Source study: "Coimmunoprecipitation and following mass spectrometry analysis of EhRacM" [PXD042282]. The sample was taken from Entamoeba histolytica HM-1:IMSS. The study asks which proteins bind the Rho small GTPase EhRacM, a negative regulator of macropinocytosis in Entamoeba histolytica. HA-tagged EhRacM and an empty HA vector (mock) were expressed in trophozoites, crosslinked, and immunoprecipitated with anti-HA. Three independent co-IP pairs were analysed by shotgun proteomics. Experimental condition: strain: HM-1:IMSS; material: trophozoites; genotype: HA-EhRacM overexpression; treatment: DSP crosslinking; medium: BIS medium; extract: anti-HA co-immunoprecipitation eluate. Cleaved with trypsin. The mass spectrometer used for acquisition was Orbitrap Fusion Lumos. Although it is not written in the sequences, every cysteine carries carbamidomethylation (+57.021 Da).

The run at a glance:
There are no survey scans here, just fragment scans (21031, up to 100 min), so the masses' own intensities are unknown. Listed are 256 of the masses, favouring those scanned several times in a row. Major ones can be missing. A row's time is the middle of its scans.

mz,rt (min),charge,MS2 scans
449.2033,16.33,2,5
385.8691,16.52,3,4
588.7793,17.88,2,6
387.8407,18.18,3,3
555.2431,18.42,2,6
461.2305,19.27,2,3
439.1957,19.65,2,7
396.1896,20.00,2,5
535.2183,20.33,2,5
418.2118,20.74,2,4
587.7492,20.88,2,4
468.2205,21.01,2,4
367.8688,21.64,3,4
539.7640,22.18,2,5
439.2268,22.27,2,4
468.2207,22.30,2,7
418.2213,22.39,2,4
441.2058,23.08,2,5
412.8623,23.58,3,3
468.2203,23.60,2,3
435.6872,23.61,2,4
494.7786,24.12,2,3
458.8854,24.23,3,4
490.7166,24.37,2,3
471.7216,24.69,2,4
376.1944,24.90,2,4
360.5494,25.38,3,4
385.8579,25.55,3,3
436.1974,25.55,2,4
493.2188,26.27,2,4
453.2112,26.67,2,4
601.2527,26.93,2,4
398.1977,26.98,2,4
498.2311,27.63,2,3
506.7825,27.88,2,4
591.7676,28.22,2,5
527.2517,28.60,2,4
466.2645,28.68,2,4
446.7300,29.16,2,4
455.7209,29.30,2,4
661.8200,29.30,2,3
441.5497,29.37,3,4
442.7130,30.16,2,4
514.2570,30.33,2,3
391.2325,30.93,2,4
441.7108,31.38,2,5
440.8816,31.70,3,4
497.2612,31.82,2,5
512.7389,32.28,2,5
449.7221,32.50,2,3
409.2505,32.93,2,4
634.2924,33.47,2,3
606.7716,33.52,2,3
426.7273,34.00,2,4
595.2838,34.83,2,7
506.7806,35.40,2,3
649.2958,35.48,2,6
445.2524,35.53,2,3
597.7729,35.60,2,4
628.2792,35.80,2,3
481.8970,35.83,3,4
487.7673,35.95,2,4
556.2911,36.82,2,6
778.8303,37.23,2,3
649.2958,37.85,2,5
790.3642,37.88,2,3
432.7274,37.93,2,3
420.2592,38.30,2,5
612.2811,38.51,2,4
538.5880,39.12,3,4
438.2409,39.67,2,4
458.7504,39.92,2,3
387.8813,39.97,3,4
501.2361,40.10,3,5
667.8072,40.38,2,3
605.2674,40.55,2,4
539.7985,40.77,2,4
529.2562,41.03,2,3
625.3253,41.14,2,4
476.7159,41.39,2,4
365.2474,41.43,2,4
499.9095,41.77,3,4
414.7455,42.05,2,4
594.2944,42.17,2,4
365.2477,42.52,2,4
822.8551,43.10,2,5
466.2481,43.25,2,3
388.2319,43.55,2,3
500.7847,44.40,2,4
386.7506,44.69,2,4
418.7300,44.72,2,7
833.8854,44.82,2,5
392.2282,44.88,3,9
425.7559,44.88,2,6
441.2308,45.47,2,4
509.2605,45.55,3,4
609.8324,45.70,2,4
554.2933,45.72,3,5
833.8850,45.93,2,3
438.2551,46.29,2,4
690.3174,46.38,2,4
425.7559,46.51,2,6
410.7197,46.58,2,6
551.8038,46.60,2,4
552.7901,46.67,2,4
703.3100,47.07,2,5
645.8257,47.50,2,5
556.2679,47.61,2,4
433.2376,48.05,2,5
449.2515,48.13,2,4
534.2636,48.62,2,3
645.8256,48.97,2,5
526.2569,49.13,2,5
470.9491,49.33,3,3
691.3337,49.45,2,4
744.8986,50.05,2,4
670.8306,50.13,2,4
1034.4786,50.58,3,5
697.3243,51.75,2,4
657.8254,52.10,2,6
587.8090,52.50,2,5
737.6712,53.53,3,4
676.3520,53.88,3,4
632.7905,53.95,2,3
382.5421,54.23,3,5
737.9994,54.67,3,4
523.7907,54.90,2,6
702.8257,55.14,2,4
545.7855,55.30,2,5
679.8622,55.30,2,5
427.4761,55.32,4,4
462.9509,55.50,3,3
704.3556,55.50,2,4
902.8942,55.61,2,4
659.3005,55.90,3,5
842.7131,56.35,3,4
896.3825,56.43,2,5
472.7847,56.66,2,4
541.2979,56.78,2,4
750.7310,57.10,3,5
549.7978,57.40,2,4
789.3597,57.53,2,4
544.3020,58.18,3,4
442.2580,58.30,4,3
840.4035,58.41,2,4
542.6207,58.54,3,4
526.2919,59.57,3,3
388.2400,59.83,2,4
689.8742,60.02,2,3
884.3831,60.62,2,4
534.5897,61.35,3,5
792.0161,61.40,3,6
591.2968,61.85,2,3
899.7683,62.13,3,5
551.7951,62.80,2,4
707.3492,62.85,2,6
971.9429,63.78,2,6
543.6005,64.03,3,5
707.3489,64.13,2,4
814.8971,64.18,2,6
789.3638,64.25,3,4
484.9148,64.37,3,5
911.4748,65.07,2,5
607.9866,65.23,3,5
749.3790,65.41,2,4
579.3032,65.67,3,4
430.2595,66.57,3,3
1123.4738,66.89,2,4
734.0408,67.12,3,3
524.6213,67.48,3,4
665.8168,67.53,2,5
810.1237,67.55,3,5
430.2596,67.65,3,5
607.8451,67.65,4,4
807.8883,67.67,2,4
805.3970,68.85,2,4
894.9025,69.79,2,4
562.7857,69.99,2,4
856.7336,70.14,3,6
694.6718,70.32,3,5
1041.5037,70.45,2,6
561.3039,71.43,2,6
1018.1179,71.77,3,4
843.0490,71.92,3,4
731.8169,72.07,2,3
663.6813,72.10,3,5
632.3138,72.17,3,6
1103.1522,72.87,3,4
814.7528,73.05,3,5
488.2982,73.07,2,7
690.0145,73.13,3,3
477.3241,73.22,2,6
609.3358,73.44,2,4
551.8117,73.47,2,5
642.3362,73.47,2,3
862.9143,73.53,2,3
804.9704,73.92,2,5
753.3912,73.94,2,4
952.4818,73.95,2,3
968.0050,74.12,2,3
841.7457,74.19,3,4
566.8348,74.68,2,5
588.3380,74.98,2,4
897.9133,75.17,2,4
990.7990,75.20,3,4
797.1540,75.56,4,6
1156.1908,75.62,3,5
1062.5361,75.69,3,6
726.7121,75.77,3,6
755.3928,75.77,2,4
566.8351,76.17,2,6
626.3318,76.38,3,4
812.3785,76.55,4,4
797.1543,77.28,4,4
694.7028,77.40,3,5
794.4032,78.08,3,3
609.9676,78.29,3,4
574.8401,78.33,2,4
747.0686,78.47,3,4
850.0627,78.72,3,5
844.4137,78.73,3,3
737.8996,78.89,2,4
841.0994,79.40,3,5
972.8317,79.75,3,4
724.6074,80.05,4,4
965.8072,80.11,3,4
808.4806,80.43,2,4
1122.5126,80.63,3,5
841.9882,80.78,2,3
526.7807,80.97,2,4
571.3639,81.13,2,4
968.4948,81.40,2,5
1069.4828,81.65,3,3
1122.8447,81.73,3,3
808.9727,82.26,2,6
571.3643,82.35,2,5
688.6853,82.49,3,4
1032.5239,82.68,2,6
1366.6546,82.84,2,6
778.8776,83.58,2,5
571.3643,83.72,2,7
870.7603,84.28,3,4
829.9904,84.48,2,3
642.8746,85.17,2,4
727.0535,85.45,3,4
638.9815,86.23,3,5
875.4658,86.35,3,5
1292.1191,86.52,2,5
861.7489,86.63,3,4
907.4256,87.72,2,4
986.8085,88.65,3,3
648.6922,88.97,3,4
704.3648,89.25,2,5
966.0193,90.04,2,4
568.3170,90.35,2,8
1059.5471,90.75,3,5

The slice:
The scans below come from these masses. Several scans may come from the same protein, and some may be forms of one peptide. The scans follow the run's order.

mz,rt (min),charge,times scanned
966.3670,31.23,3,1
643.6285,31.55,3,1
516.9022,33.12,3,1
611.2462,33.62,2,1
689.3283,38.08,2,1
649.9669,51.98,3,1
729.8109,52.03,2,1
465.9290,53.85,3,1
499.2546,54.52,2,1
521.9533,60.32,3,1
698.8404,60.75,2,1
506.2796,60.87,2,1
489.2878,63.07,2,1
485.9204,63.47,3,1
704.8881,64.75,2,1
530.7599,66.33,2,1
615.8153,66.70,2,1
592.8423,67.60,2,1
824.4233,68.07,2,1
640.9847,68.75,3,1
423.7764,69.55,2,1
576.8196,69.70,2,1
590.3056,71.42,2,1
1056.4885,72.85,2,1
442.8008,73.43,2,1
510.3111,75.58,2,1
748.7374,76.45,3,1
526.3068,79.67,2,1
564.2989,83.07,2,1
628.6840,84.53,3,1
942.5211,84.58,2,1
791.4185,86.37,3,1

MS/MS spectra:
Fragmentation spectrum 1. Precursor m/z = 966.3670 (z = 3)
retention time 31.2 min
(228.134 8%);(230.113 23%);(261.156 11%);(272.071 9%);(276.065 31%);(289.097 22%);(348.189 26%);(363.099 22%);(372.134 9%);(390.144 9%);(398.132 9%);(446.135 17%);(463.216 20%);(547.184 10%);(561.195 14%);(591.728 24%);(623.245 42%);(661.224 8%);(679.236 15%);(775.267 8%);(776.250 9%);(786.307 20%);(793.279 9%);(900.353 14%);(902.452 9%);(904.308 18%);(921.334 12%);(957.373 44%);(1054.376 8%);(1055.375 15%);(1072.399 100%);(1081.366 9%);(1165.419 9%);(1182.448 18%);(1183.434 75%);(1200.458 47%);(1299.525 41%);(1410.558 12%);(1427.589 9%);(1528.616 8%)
Likeliest peptide: unknown

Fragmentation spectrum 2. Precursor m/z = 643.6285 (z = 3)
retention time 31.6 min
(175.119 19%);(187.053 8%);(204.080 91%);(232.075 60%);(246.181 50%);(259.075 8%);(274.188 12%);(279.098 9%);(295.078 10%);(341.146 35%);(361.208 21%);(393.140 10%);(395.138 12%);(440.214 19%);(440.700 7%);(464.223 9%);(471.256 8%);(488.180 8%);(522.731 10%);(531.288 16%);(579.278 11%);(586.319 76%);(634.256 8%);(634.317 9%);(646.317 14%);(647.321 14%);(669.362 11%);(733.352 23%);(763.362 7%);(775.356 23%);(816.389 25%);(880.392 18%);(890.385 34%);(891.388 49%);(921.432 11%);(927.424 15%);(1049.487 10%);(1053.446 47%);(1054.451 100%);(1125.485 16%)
Likeliest peptide: IKNDYESAQM[Oxidation]M[Oxidation]PQDVK
Certainty: high, 99%
Annotation: 586.32 (y5); 246.18 (y2); 341.15 (PQD internal); 816.39 (y7-64); 733.35 (y6); 361.21 (y3); 440.21 (PQDV internal); 880.39 (y7); 921.43 (b8); 1049.49 (b9); 393.14 (NDY internal); 634.32 (b5); 488.18 (M[Oxidation]PQD internal); 471.26 (b4); 763.36 (b6); 440.70 (y7^2)

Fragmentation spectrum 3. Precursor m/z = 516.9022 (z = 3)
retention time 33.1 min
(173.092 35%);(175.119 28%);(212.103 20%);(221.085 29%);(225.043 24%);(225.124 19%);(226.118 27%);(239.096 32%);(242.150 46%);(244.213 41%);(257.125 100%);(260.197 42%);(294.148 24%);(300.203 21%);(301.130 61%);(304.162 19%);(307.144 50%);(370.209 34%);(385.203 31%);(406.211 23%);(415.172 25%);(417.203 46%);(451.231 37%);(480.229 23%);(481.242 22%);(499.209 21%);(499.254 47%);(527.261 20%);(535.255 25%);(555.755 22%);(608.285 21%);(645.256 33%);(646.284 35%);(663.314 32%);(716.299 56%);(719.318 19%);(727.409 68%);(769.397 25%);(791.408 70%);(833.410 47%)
Likeliest peptide: YHNTEAPQQWM[Oxidation]K
Certainty: high, 99%
Annotation: 301.13 (b2); 716.30 (b6); 417.20 (y6^2); 645.26 (b5); 385.20 (y6-64^2); 769.40 (y6-64); 415.17 (b3); 294.15 (y2); 480.23 (y3); 608.29 (y4); 719.32 (y5-17)
Further peaks fit a co-eluting peptide: EAGLQEVCK/2 at m/z 517.25, with 307.14 (y2); 406.21 (y3); 499.25 (b5); 535.26 (y4); 663.31 (y5)

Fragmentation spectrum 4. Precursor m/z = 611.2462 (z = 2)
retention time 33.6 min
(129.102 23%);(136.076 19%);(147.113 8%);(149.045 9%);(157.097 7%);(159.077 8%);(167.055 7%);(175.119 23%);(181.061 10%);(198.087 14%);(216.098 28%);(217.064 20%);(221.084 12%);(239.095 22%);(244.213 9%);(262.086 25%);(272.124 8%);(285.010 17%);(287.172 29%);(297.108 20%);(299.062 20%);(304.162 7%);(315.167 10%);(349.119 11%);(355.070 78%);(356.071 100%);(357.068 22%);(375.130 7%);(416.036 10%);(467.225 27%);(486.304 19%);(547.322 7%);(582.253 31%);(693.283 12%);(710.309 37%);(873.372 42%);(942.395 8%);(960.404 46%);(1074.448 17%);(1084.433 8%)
Likeliest peptide: M[Oxidation]NSYQDYER
Certainty: high, 99%
Annotation: 960.40 (y7); 873.37 (y6); 710.31 (y5); 582.25 (y4); 467.23 (y3); 262.09 (b2); 175.12 (y1); 136.08 (immonium Y); 1074.45 (y8); 198.09 (b2-64); 693.28 (y5-17); 349.12 (b3); 942.40 (y7-18); 304.16 (y2)

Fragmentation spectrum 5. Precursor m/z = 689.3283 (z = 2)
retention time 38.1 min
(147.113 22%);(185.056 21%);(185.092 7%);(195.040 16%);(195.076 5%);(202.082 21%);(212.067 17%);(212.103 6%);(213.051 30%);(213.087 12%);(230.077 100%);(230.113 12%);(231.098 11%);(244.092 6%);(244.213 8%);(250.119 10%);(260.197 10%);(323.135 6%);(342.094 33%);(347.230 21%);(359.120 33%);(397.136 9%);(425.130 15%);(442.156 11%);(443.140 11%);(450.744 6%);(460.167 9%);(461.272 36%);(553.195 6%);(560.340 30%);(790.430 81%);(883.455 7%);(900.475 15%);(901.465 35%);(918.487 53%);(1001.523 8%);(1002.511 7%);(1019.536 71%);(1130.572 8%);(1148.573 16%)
Likeliest peptide: DNETQTEVNSLK
Certainty: high, 99%
Annotation: 230.08 (b2); 790.43 (y7); 1019.54 (y9); 918.49 (y8); 461.27 (y4); 901.47 (y8-17); 359.12 (b3); 342.09 (b3-17); 213.05 (b2-17); 560.34 (y5); 147.11 (y1); 202.08 (a2); 347.23 (y3); 212.07 (b2-18); 1148.57 (y10); 900.48 (y8-18); 213.09 (ET-18 internal); 230.11 (TQ internal); 443.14 (b4-17); 442.16 (b4-18); 231.10 (ET internal); 260.20 (y2); 460.17 (b4); 1001.52 (y9-18); 1130.57 (y10-18); 1002.51 (y9-17); 212.10 (TQ-18 internal); 244.09 (NE internal); 450.74 (y8-18^2)

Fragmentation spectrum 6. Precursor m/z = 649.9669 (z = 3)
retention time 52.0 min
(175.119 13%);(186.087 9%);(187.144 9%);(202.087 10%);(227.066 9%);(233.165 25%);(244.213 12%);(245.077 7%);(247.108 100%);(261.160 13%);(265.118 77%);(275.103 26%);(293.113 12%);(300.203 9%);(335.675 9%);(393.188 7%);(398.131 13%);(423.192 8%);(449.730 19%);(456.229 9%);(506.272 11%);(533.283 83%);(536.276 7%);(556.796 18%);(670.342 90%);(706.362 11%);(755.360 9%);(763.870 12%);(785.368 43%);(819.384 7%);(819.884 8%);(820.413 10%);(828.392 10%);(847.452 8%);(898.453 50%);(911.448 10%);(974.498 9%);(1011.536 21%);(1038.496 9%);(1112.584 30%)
Likeliest peptide: EYEDNGQTIIDHPNFR
Certainty: high, 99%
Annotation: 670.34 (y5); 533.28 (y4); 265.12 (a2); 898.45 (y7); 785.37 (y6); 1112.58 (y9); 275.10 (b2-18); 1011.54 (y8); 449.73 (y7^2); 556.80 (y9^2); 175.12 (y1); 293.11 (b2); 763.87 (y13^2); 506.27 (y8^2); 706.36 (y12^2); 828.39 (y14^2); 335.68 (y5^2); 227.07 (ED-18 internal); 755.36 (y13-17^2); 186.09 (GQ internal); 819.88 (y14-17^2); 393.19 (y6^2); 819.38 (y14-18^2); 245.08 (ED internal)

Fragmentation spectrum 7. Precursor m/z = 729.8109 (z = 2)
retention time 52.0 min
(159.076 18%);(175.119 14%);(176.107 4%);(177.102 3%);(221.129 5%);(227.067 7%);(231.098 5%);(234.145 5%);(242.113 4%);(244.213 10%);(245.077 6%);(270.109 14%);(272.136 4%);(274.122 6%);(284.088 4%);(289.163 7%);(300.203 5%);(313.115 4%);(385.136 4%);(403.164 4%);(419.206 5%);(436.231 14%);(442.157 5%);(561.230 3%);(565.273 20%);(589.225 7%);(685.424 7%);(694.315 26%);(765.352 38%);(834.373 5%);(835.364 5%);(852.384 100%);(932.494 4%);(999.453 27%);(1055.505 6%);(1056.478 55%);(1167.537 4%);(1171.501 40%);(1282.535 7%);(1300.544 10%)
Likeliest peptide: GTEDGFSAEEFNR
Certainty: high, 99%
Annotation: 852.38 (y7); 1056.48 (y9); 1171.50 (y10); 765.35 (y6); 999.45 (y8); 694.32 (y5); 565.27 (y4); 159.08 (b2); 270.11 (b3-18); 436.23 (y3); 175.12 (y1); 1300.54 (y11); 589.23 (b6-18); 289.16 (y2); 227.07 (ED-18 internal); 1282.54 (y11-18); 245.08 (ED internal); 442.16 (b5-18); 419.21 (y3-17); 835.36 (y7-17); 231.10 (TE internal); 834.37 (y7-18); 272.14 (y2-17); 385.14 (b4-18)

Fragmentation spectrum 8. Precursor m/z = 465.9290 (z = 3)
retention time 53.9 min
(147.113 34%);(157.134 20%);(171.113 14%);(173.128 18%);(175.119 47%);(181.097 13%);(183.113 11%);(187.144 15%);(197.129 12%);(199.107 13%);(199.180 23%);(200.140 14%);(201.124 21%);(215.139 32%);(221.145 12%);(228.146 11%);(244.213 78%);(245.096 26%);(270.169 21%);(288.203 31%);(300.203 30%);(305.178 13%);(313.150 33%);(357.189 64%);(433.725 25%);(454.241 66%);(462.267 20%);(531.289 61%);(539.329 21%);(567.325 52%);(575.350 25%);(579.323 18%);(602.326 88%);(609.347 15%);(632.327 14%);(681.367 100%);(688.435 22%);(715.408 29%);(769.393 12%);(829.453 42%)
Likeliest peptide: RAEPINLANELR
Certainty: high, 99%
Annotation: 681.37 (b6); 602.33 (y5); 454.24 (b4); 357.19 (b3); 531.29 (y4); 567.33 (b5); 175.12 (y1); 829.45 (y7); 288.20 (y2); 715.41 (y6); 539.33 (a5); 228.15 (b2)

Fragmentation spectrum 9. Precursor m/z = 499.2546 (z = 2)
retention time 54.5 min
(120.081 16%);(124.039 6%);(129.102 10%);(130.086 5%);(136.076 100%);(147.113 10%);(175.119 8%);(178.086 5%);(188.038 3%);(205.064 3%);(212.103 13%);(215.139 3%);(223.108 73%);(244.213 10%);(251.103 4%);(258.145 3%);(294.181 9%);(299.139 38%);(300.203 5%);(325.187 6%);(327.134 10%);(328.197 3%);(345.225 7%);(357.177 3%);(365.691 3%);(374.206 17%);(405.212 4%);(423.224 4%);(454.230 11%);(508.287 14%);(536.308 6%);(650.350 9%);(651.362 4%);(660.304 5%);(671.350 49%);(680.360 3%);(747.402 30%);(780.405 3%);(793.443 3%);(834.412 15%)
Likeliest peptide: SYPNIEFK
Certainty: fairly high, 90%
Annotation: 136.08 (immonium Y); 223.11 (a2); 747.40 (y6); 374.21 (y6^2); 120.08 (immonium F); 212.10 (PN internal); 454.23 (PNIE internal); 129.10 (y1-18); 147.11 (y1); 294.18 (y2); 650.35 (y5); 536.31 (y4); 325.19 (PNI internal); 130.09 (y1-17); 423.22 (y3); 251.10 (b2); 405.21 (y3-18); 365.69 (y6-17^2); 357.18 (NIE internal)

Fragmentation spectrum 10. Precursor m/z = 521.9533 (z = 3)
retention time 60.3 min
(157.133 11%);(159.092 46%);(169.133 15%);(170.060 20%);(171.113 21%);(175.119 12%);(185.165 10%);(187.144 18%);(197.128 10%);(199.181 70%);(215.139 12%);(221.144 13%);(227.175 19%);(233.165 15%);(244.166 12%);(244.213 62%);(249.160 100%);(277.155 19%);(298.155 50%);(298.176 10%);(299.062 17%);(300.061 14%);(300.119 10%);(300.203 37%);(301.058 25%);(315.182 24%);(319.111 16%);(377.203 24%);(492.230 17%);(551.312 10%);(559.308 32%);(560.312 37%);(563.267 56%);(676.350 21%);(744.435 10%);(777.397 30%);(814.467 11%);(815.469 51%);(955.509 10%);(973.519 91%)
Likeliest peptide: YLWKPVTIADTEK
Certainty: high, 99%
Annotation: 249.16 (a2); 973.52 (y9); 563.27 (y5); 159.09 (immonium W); 777.40 (y7); 377.20 (y3); 676.35 (y6); 277.16 (b2); 492.23 (y4); 551.31 (y10^2); 955.51 (y9-18); 298.18 (PVT internal)

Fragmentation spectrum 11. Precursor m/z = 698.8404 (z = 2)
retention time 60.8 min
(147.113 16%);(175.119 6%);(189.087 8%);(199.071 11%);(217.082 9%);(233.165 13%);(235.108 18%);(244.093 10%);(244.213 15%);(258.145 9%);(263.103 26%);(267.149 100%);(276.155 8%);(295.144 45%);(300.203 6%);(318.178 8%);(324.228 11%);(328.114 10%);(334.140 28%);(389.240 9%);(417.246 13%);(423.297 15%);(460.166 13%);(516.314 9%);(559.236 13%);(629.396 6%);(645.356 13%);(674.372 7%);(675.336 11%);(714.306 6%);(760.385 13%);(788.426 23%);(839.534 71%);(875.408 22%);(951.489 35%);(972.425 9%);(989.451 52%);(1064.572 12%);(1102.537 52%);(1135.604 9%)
Likeliest peptide: FFLNDDQQLEK
Certainty: high, 99%
Annotation: 267.15 (a2); 1102.54 (y9); 989.45 (y8); 295.14 (b2); 875.41 (y7); 147.11 (y1); 760.39 (y6); 645.36 (y5); 244.09 (DQ internal); 258.15 (y2-18); 389.24 (y3); 972.43 (y8-17); 276.16 (y2)
Further peaks fit a co-eluting peptide: DTENVPIIVVGNK/2 at m/z 699.39, with 217.08 (b2); 318.18 (y3); 417.25 (y4); 460.17 (b4); 516.31 (y5); 559.24 (b5); 629.40 (y6); 839.53 (y8)

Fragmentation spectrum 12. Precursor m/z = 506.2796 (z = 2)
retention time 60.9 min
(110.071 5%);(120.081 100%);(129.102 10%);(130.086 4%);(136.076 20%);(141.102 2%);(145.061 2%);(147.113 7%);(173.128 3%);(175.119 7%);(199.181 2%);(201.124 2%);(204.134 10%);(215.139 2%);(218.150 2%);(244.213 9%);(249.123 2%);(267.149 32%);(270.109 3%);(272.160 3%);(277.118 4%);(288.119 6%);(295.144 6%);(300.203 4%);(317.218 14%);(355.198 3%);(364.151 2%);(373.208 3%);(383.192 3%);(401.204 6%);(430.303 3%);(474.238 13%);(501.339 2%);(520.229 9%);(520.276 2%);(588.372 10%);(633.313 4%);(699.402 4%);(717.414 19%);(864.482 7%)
Likeliest peptide: FFESAIIGK
Certainty: high, 99%
Annotation: 120.08 (immonium F); 267.15 (a2); 717.41 (y7); 317.22 (y3); 204.13 (y2); 588.37 (y6); 129.10 (y1-18); 864.48 (y8); 147.11 (y1); 401.20 (ESAI internal); 295.14 (b2); 288.12 (ESA internal); 130.09 (y1-17); 699.40 (y7-18); 277.12 (FE internal); 272.16 (SAI internal); 430.30 (y4); 270.11 (ESA-18 internal); 501.34 (y5); 364.15 (FES internal); 249.12 (FE-28 internal)

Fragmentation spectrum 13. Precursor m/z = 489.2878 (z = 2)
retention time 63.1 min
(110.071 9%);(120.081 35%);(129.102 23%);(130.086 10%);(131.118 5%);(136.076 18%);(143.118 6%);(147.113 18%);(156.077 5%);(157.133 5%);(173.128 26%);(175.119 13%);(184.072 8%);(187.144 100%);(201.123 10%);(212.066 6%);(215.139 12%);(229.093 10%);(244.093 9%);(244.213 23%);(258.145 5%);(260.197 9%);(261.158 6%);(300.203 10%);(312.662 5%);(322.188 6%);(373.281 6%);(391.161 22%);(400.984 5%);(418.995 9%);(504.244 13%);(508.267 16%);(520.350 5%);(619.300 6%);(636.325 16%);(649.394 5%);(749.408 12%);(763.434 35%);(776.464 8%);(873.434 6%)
Likeliest peptide: TLNEFLIK
Certainty: high, 99%
Annotation: 187.14 (a2); 120.08 (immonium F); 763.43 (y6); 129.10 (y1-18); 391.16 (NEF internal); 147.11 (y1); 504.24 (LNEF internal); 215.14 (b2); 130.09 (y1-17); 244.09 (NE internal); 260.20 (y2); 373.28 (y3); 261.16 (FL internal); 649.39 (y5); 520.35 (y4)

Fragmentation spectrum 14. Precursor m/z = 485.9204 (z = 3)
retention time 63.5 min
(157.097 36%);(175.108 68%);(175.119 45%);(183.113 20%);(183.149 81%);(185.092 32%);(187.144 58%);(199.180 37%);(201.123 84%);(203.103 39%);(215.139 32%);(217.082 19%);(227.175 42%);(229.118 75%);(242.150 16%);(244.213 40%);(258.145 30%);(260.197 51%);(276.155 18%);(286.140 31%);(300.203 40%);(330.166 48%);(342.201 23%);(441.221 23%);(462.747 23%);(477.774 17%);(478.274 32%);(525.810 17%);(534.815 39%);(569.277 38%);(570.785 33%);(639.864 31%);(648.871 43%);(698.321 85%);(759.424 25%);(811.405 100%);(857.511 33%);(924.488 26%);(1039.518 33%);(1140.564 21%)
Likeliest peptide: TTLTDILEQHER
Certainty: high, 99%
Annotation: 811.41 (y6); 698.32 (y5); 175.11 (a2); 330.17 (LTD internal); 175.12 (y1); 203.10 (b2); 569.28 (y4); 570.79 (y9^2); 1039.52 (y8); 185.09 (b2-18); 924.49 (y7); 462.75 (y7^2); 441.22 (y3); 342.20 (DIL internal); 1140.56 (y9)

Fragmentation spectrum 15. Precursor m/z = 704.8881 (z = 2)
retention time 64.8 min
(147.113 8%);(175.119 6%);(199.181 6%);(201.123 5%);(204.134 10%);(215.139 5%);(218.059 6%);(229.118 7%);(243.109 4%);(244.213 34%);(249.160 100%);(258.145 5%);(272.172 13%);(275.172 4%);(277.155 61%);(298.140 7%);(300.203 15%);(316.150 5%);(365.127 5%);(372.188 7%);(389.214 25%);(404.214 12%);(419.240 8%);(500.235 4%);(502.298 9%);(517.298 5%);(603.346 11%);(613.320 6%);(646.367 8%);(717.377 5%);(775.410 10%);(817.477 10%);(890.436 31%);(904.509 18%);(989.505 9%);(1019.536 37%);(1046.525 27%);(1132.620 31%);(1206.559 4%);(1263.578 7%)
Likeliest peptide: YLIDSITTINQK
Certainty: high, 99%
Annotation: 249.16 (a2); 277.16 (b2); 1019.54 (y9); 1132.62 (y10); 389.21 (y3); 904.51 (y8); 603.35 (y5); 817.48 (y7); 502.30 (y4); 147.11 (y1); 372.19 (y3-17); 298.14 (IDS-18 internal); 229.12 (ID internal); 201.12 (SI internal); 316.15 (IDS internal); 258.15 (y2-17); 215.14 (IT internal); 275.17 (y2); 243.11 (NQ internal)
Further peaks fit a co-eluting peptide: FGCGVDENLFPR/2 at m/z 705.83, with 175.12 (y1); 272.17 (y2); 365.13 (b3); 419.24 (y3); 646.37 (y5); 775.41 (y6); 890.44 (y7); 989.51 (y8); 1046.53 (y9); 1206.56 (y10); 1263.58 (y11)

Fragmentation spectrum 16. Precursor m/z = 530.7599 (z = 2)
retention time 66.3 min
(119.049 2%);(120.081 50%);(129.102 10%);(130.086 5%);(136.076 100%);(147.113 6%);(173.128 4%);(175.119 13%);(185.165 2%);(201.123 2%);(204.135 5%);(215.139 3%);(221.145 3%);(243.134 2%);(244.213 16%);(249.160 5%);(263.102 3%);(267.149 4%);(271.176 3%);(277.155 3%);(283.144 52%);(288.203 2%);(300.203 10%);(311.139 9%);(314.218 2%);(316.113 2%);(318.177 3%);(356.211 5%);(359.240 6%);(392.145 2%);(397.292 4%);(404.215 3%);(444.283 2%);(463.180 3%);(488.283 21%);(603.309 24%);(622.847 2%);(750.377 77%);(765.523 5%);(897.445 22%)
Likeliest peptide: YFFDEAIR
Certainty: high, 99%
Annotation: 136.08 (immonium Y); 750.38 (y6); 283.14 (a2); 120.08 (immonium F); 603.31 (y5); 897.45 (y7); 488.28 (y4); 175.12 (y1); 311.14 (b2); 359.24 (y3); 463.18 (FDEA internal); 271.18 (y2-17); 263.10 (FD internal); 288.20 (y2); 392.15 (FDE internal); 316.11 (DEA internal)

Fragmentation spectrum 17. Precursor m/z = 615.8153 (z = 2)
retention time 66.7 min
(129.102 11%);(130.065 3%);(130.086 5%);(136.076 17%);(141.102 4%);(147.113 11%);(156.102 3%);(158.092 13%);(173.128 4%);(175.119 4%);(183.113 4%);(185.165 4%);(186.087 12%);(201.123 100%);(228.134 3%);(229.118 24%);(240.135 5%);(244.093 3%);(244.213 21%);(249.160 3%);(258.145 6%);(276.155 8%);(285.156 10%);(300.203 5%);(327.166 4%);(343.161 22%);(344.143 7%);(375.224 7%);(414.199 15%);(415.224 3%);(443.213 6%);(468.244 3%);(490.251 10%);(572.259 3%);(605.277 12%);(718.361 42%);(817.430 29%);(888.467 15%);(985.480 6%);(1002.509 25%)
Likeliest peptide: DINAVLDDVEK
Certainty: high, 99%
Annotation: 201.12 (a2); 718.36 (y6); 817.43 (y7); 1002.51 (y9); 229.12 (b2); 343.16 (b3); 888.47 (y8); 414.20 (b4); 158.09 (NA-28 internal); 605.28 (y5); 186.09 (NA internal); 129.10 (y1-18); 147.11 (y1); 490.25 (y4); 285.16 (NAV internal); 276.16 (y2); 344.14 (LDD internal); 375.22 (y3); 443.21 (VLDD internal); 985.48 (y9-17); 258.15 (y2-18); 130.09 (y1-17); 228.13 (IN internal)

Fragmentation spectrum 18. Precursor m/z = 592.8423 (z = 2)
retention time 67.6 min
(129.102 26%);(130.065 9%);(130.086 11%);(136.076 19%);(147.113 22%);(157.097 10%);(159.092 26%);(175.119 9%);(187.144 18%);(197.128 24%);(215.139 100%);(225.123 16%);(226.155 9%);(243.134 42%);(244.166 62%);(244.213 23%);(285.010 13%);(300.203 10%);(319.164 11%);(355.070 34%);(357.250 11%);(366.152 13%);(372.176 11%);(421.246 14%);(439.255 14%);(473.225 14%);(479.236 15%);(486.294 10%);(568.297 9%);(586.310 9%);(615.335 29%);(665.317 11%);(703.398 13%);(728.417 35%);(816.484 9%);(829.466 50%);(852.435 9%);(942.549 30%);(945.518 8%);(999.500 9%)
Likeliest peptide: ELLTIEELPK
Certainty: high, 99%
Annotation: 215.14 (a2); 244.17 (y2); 829.47 (y7); 243.13 (b2); 728.42 (y6); 942.55 (y8); 615.34 (y5); 129.10 (y1-18); 147.11 (y1); 225.12 (b2-18); 473.23 (TIEE internal); 439.26 (b4-18); 372.18 (IEE internal); 357.25 (y3); 130.09 (y1-17); 486.29 (y4); 226.16 (y2-18)
Further peaks fit a co-eluting peptide: GGHNIWPAEINDTLIK/3 at m/z 593.31, with 366.15 (b4); 479.24 (b5); 665.32 (b6); 703.40 (y6); 816.48 (y7)

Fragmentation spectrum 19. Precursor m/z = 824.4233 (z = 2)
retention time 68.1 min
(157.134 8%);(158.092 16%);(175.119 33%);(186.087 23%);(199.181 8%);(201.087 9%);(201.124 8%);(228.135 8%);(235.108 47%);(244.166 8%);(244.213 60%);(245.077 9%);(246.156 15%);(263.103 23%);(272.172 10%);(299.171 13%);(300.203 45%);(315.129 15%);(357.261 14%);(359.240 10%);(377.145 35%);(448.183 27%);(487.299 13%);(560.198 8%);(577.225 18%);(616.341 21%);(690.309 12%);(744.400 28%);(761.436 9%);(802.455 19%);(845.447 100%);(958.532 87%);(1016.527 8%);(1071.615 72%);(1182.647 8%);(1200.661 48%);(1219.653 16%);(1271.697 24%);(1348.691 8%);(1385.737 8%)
Likeliest peptide: DFNAELLTQEQIAR
Certainty: high, 99%
Annotation: 845.45 (y7); 958.53 (y8); 1071.62 (y9); 1200.66 (y10); 235.11 (a2); 377.15 (b3); 175.12 (y1); 744.40 (y6); 448.18 (b4); 1271.70 (y11); 263.10 (b2); 186.09 (NA internal); 616.34 (y5); 577.23 (b5); 158.09 (y1-17); 246.16 (y2); 315.13 (NAE internal); 487.30 (y4); 690.31 (b6); 359.24 (y3); 201.09 (AE internal); 560.20 (b5-17); 1182.65 (y10-18); 1385.74 (y12)

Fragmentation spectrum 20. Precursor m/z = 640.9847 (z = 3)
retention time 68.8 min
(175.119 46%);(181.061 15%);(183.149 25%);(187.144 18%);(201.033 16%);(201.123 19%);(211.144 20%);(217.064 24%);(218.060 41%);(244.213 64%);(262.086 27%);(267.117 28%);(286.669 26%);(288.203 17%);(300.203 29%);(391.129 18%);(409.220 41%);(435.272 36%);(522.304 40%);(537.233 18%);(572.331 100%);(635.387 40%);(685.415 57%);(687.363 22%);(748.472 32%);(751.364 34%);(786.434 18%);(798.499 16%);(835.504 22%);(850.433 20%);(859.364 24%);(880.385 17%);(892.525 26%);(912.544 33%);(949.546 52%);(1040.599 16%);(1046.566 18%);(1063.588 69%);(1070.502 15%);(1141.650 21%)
Likeliest peptide: M[Oxidation]NEM[Oxidation]LETQNLIHFIR
Certainty: high, 99%
Annotation: 572.33 (y4); 685.42 (y5); 175.12 (y1); 435.27 (y3); 912.54 (y7); 262.09 (b2); 286.67 (y4^2); 1141.65 (y9); 391.13 (b3); 288.20 (y2); 1040.60 (y8); 798.50 (y6)

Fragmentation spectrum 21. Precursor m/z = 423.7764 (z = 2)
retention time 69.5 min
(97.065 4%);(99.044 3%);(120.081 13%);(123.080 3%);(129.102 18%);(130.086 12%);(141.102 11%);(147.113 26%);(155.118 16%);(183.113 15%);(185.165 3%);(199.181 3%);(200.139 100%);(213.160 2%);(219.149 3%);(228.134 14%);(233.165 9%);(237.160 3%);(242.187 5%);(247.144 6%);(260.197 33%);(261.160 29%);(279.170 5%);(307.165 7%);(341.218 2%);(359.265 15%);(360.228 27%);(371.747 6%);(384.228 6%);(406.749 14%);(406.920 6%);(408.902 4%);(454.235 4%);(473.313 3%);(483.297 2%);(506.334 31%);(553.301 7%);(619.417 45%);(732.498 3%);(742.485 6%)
Likeliest peptide: NILFVIK
Certainty: high, 99%
Annotation: 200.14 (a2); 619.42 (y5); 260.20 (y2); 506.33 (y4); 261.16 (LF internal); 360.23 (LFV internal); 147.11 (y1); 129.10 (y1-18); 359.27 (y3); 228.13 (b2); 120.08 (immonium F); 130.09 (y1-17); 233.17 (LF-28 internal); 247.14 (FV internal); 242.19 (y2-18); 473.31 (ILFV internal); 732.50 (y6); 185.17 (VI-28 internal); 219.15 (FV-28 internal); 341.22 (b3); 213.16 (VI internal)

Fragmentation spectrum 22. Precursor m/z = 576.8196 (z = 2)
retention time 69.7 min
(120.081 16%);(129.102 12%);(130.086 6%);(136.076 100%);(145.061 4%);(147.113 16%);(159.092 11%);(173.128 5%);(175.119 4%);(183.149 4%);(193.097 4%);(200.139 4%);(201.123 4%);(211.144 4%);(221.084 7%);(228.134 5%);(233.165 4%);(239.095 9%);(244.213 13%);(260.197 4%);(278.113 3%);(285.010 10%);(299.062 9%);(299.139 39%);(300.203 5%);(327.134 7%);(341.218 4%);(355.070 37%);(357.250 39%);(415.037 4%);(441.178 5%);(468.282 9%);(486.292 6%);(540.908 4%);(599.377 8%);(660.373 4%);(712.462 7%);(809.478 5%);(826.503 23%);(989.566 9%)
Likeliest peptide: YYNLLEPLK
Certainty: high, 99%
Annotation: 136.08 (immonium Y); 357.25 (y3); 299.14 (a2); 826.50 (y7); 147.11 (y1); 129.10 (y1-18); 989.57 (y8); 468.28 (y4-18); 599.38 (y5); 327.13 (b2); 712.46 (y6); 130.09 (y1-17); 486.29 (y4); 441.18 (b3); 809.48 (y7-17); 228.13 (NL internal); 183.15 (PL-28 internal); 260.20 (y2); 211.14 (PL internal); 200.14 (NL-28 internal); 341.22 (NLL internal); 278.11 (YN internal)

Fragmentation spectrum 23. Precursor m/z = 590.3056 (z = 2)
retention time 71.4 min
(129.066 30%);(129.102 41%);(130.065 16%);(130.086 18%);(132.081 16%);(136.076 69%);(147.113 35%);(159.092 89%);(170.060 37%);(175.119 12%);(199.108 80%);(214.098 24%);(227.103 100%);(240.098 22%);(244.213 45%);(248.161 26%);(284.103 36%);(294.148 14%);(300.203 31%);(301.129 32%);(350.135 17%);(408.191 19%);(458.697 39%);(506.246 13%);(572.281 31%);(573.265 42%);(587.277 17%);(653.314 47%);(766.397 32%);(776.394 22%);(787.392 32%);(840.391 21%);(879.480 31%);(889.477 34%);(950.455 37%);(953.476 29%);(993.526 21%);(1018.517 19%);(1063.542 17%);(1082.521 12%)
Likeliest peptide: WNLIFEETK
Certainty: high, 99%
Annotation: 159.09 (immonium W); 653.31 (y5); 129.10 (y1-18); 284.10 (b2-17); 147.11 (y1); 301.13 (b2); 766.40 (y6); 879.48 (y7); 248.16 (y2); 993.53 (y8); 130.09 (y1-17); 506.25 (y4)
Further peaks fit a co-eluting peptide: EQFSDVLYSISHSEK/3 at m/z 590.28, with 587.28 (y5); 787.39 (y7); 950.46 (y8); 1063.54 (y9)

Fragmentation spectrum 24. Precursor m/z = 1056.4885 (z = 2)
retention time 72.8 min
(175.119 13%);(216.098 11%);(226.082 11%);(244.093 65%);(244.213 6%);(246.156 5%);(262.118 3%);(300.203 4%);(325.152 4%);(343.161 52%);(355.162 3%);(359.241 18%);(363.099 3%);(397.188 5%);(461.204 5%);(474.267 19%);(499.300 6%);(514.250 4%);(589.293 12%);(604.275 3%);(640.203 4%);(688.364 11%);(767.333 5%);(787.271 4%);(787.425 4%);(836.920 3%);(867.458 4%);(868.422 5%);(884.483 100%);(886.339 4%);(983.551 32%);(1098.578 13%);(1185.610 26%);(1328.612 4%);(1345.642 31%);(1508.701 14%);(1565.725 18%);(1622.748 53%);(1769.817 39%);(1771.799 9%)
Likeliest peptide: NEVFGGYCSDVPVVDDIAR
Certainty: high, 99%
Annotation: 884.48 (y8); 244.09 (b2); 1622.75 (y15); 343.16 (b3); 1769.82 (y16); 983.55 (y9); 1345.64 (y12); 1185.61 (y11); 474.27 (y4); 359.24 (y3); 1565.73 (y14); 1508.70 (y13); 175.12 (y1); 1098.58 (y10); 589.29 (y5); 688.36 (y6); 216.10 (a2); 226.08 (b2-18); 246.16 (y2); 767.33 (b7); 787.43 (y7); 325.15 (b3-18); 1328.61 (y12-17); 867.46 (y8-17); 363.10 (CSD internal); 604.28 (b6); 262.12 (FGG internal)

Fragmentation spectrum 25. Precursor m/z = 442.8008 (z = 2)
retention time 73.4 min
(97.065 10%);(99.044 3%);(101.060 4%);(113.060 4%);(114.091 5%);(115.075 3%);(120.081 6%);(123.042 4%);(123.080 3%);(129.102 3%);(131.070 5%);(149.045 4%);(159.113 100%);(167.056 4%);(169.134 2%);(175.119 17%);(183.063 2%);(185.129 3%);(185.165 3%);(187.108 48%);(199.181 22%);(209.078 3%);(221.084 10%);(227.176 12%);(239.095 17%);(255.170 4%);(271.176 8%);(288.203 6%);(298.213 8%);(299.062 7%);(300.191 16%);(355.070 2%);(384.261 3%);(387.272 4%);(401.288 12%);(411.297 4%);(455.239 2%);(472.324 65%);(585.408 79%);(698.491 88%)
Likeliest peptide: SVILALLR
Certainty: high, 99%
Annotation: 159.11 (a2); 698.49 (y6); 585.41 (y5); 472.32 (y4); 187.11 (b2); 199.18 (IL-28 internal); 175.12 (y1); 300.19 (b3); 401.29 (y3); 227.18 (IL internal); 271.18 (y2-17); 298.21 (ILA internal); 288.20 (y2); 411.30 (ILAL internal); 384.26 (y3-17); 185.13 (LA internal)

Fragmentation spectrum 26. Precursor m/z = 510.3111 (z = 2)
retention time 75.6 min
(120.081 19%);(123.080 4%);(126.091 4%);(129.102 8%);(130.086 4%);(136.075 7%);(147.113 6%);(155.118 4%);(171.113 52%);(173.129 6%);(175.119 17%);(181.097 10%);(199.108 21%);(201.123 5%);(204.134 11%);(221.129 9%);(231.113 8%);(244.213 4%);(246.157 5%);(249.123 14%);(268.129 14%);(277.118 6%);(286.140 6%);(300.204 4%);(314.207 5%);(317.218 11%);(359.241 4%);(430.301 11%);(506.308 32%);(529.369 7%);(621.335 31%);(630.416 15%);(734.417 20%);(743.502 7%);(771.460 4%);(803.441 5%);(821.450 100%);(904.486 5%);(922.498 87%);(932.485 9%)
Likeliest peptide: EFITVLLGK
Certainty: high, 99%
Annotation: 120.08 (immonium F); 630.42 (y6); 249.12 (a2); 430.30 (y4); 204.13 (y2); 317.22 (y3); 129.10 (y1-18); 529.37 (y5); 743.50 (y7); 147.11 (y1); 277.12 (b2); 130.09 (y1-17)

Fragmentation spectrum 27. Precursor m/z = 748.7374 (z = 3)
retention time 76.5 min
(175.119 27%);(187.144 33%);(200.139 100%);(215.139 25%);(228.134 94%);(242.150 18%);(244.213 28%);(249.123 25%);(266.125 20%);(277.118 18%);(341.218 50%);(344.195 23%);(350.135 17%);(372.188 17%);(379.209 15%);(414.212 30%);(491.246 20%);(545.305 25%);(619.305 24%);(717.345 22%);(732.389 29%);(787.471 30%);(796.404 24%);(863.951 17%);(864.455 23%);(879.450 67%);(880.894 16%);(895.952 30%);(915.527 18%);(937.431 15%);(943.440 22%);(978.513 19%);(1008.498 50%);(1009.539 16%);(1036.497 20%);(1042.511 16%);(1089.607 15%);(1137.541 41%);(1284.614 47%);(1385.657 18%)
Likeliest peptide: NILIHQLQELVM[Oxidation]NHQIER
Certainty: high, 99%
Annotation: 200.14 (a2); 228.13 (b2); 341.22 (b3); 895.95 (y14^2); 175.12 (y1); 545.31 (y4); 796.40 (y6); 864.46 (y14-64^2+i); 943.44 (y7); 978.51 (y8-64); 863.95 (y14-64^2); 1042.51 (y8); 1089.61 (b9); 379.21 (IHQ internal)

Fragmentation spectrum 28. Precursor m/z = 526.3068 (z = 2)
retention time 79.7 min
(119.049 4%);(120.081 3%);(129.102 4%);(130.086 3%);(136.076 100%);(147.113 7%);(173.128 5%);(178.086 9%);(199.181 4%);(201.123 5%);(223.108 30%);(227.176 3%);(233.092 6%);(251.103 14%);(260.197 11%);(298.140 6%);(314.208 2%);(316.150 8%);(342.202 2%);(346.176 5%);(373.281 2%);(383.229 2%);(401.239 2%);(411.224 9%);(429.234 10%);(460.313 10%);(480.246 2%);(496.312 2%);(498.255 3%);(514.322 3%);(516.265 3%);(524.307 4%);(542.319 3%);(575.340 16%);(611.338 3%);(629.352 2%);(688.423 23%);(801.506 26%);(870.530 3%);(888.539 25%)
Likeliest peptide: YSLLDSILK
Certainty: high, 99%
Annotation: 136.08 (immonium Y); 223.11 (a2); 801.51 (y7); 888.54 (y8); 688.42 (y6); 575.34 (y5); 251.10 (b2); 260.20 (y2); 429.23 (SLLD internal); 460.31 (y4); 316.15 (LDS internal); 147.11 (y1); 298.14 (LDS-18 internal); 233.09 (b2-18); 346.18 (b3-18); 173.13 (SL-28 internal); 201.12 (SL internal); 129.10 (y1-18); 199.18 (LL-28 internal); 130.09 (y1-17); 870.53 (y8-18); 227.18 (LL internal); 342.20 (LLD internal); 373.28 (y3); 314.21 (SLL internal)

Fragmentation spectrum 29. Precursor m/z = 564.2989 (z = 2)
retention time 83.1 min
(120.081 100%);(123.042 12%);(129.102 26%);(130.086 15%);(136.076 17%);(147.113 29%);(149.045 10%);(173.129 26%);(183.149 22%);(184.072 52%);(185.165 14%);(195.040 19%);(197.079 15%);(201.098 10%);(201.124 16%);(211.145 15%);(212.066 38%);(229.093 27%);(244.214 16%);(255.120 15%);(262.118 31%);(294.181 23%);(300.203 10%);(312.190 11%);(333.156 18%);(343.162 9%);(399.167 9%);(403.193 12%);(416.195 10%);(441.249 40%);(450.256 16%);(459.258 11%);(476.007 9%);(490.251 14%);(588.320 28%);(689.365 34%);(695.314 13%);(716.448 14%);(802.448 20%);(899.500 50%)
Likeliest peptide: NNPLTFFFK
Certainty: high, 99%
Annotation: 120.08 (immonium F); 899.50 (y7); 441.25 (y3); 212.07 (b2-17); 689.37 (y5); 147.11 (y1); 588.32 (y4); 229.09 (b2); 129.10 (y1-18); 294.18 (y2); 183.15 (PL-28 internal); 802.45 (y6); 450.26 (y7^2); 130.09 (y1-17); 211.15 (PL internal); 459.26 (PLTF internal); 312.19 (PLT internal); 201.10 (a2)

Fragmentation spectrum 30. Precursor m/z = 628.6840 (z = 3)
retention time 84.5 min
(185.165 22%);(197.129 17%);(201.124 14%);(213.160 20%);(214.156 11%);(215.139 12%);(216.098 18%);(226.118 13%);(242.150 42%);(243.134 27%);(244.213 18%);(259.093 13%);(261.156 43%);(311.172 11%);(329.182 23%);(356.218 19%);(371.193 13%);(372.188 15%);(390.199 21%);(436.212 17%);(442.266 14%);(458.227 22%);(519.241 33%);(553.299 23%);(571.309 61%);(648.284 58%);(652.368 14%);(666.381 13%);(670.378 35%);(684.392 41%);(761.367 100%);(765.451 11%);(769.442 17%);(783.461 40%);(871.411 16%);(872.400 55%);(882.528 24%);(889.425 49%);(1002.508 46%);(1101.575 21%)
Likeliest peptide: ISQLEIVVIQLEEENK
Certainty: high, 99%
Annotation: 761.37 (y6); 571.31 (b5); 648.28 (y5); 872.40 (y7-17); 889.43 (y7); 1002.51 (y8); 261.16 (y2); 242.15 (QL internal); 684.39 (b6); 783.46 (b7); 519.24 (y4); 243.13 (LE internal); 882.53 (b8); 329.18 (b3); 553.30 (b5-18); 458.23 (SQLE internal); 185.17 (IV-28 internal); 390.20 (y3); 1101.58 (y9); 213.16 (IV internal); 356.22 (LEI internal); 216.10 (SQ internal); 436.21 (y7-18^2); 871.41 (y7-18); 372.19 (y3-18); 201.12 (b2); 442.27 (b4); 259.09 (EE internal); 371.19 (QLE internal); 666.38 (b6-18); 215.14 (LE-28 internal); 311.17 (b3-18); 765.45 (b7-18); 214.16 (QL-28 internal)

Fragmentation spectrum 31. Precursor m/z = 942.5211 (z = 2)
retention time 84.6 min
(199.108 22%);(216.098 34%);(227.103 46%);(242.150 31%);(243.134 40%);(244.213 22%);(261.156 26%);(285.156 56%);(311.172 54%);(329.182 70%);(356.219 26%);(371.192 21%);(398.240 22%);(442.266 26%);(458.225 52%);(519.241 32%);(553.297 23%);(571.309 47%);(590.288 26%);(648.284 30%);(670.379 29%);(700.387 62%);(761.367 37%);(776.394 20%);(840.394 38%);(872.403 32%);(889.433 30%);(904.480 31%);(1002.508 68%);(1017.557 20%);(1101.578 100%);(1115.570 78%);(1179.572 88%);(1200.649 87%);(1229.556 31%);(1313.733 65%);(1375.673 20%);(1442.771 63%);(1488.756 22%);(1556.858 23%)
The same neutral mass as scan 30, in a different charge state and at about the same time. The peaks in common include that scan's b5, y2, y4, y5, y6, y7, y8 and y9.
Likeliest peptide: ISQLEIVVIQLEEENK
Certainty: high, 99%
Annotation: 1101.58 (y9); 1200.65 (y10); 329.18 (b3); 1002.51 (y8); 1313.73 (y11); 1442.77 (y12); 311.17 (b3-18); 458.23 (SQLE internal); 571.31 (b5); 243.13 (LE internal); 761.37 (y6); 216.10 (SQ internal); 872.40 (y7-17); 519.24 (y4); 242.15 (QL internal); 889.43 (y7); 648.28 (y5); 356.22 (LEI internal); 261.16 (y2); 442.27 (b4); 553.30 (b5-18); 371.19 (QLE internal)
Further peaks fit a co-eluting peptide: GINILENDIGFPVDELK/2 at m/z 943.50, with 285.16 (b3); 398.24 (b4); 700.39 (y6); 904.48 (y8); 1017.56 (y9); 1375.67 (y12); 1488.76 (y13)

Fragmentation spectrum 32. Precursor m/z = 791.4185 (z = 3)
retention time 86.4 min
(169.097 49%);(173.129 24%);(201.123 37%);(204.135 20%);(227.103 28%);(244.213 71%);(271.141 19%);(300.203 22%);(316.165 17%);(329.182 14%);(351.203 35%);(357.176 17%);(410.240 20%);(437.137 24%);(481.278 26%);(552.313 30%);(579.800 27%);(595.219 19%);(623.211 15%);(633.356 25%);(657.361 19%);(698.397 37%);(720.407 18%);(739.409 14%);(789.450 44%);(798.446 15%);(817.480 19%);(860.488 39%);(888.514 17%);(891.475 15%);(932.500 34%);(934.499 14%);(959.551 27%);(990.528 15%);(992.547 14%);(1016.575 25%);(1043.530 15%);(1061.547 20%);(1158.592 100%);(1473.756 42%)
Likeliest peptide: ISFPAIQAAPAFPESFPHLFGK
Certainty: fairly high, 90%
Annotation: 1158.59 (y10); 1473.76 (y13); 201.12 (b2); 698.40 (y6); 351.20 (y3); 932.50 (y8); 552.31 (PAIQAA internal); 579.80 (y10^2); 481.28 (PAIQA internal); 173.13 (a2); 410.24 (PAIQ internal); 1061.55 (y9); 204.14 (y2); 271.14 (QAA internal); 316.17 (FPA internal); 1043.53 (y9-18); 739.41 (b7-18)
Further peaks fit a co-eluting peptide: SINPDEAVAYGAAVQAAILTGTGGK/3 at m/z 792.08, with 633.36 (y7); 817.48 (y9); 888.51 (y10); 1016.58 (y11)

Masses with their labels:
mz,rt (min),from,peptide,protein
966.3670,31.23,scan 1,unlabelled,-
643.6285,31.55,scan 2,IKNDYESAQM[Oxidation]M[Oxidation]PQDVK,tryptophan--tRNA ligase (C4M7U9)
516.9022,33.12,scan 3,YHNTEAPQQWM[Oxidation]K,Spatacsin C-terminal domain-containing protein (C4M304)
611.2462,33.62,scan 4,M[Oxidation]NSYQDYER,Spatacsin C-terminal domain-containing protein (C4M304)
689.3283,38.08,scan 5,DNETQTEVNSLK,TLDc domain-containing protein (C4M015)
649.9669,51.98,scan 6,EYEDNGQTIIDHPNFR,TLDc domain-containing protein (C4M015)
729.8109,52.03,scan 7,GTEDGFSAEEFNR,TLDc domain-containing protein (C4M015)
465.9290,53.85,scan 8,RAEPINLANELR,Spatacsin C-terminal domain-containing protein (C4M304)
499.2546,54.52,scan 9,SYPNIEFK,-
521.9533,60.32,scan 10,YLWKPVTIADTEK,tryptophan--tRNA ligase (C4M7U9)
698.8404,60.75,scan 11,FFLNDDQQLEK,tryptophan--tRNA ligase (C4M7U9)
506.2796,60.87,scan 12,FFESAIIGK,Spatacsin C-terminal domain-containing protein (C4M304)
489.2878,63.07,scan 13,TLNEFLIK,Spatacsin C-terminal domain-containing protein (C4M304)
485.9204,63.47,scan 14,TTLTDILEQHER,Spatacsin C-terminal domain-containing protein (C4M304)
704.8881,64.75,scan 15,YLIDSITTINQK,TLDc domain-containing protein (C4M015)
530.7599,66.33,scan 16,YFFDEAIR,Spatacsin C-terminal domain-containing protein (C4M304)
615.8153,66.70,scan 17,DINAVLDDVEK,tryptophan--tRNA ligase (C4M7U9)
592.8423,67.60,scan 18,ELLTIEELPK,Spatacsin C-terminal domain-containing protein (C4M304)
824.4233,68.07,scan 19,DFNAELLTQEQIAR,tryptophan--tRNA ligase (C4M7U9)
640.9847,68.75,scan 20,M[Oxidation]NEM[Oxidation]LETQNLIHFIR,Spatacsin C-terminal domain-containing protein (C4M304)
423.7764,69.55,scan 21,NILFVIK,TLDc domain-containing protein (C4M015)
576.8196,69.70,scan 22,YYNLLEPLK,Spatacsin C-terminal domain-containing protein (C4M304)
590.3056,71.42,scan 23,WNLIFEETK,Spatacsin C-terminal domain-containing protein (C4M304)
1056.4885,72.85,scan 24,NEVFGGYCSDVPVVDDIAR,TLDc domain-containing protein (C4M015)
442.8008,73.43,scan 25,SVILALLR,Spatacsin C-terminal domain-containing protein (C4M304)
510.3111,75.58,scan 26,EFITVLLGK,Spatacsin C-terminal domain-containing protein (C4M304)
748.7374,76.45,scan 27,NILIHQLQELVM[Oxidation]NHQIER,tryptophan--tRNA ligase (C4M7U9)
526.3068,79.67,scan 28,YSLLDSILK,TLDc domain-containing protein (C4M015)
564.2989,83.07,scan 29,NNPLTFFFK,Spatacsin C-terminal domain-containing protein (C4M304)
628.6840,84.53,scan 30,ISQLEIVVIQLEEENK,TLDc domain-containing protein (C4M015)
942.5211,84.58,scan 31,ISQLEIVVIQLEEENK,TLDc domain-containing protein (C4M015)
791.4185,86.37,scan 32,ISFPAIQAAPAFPESFPHLFGK,tryptophan--tRNA ligase (C4M7U9)

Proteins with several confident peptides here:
- Scans 2, 10, 11, 17, 19, 27 and 32: 7 peptides of tryptophan--tRNA ligase (EHI_020240, C4M7U9). These scans cover residues 27-40, 63-73, 122-134, 196-217 and 321-365 of its 385 residues.
- Scans 3, 4, 8, 12, 13, 14, 16, 18, 20, 22, 23, 25, 26 and 29: 14 peptides of Spatacsin C-terminal domain-containing protein (EHI_074150, C4M304). These scans cover residues 54-62, 730-741, 899-910, 1016-1024, 1065-1073, 1138-1147, 1247-1263, 1411-1418, 1450-1458, 1560-1574, 1581-1588, 1775-1783 and 1813-1824 of its 1886 residues.
- Scans 5, 6, 7, 15, 21, 24, 28, 30 and 31: 8 peptides of TLDc domain-containing protein (EHI_134660, C4M015). These scans cover residues 28-51, 54-69, 93-101, 218-230, 237-243, 247-265 and 334-349 of its 359 residues.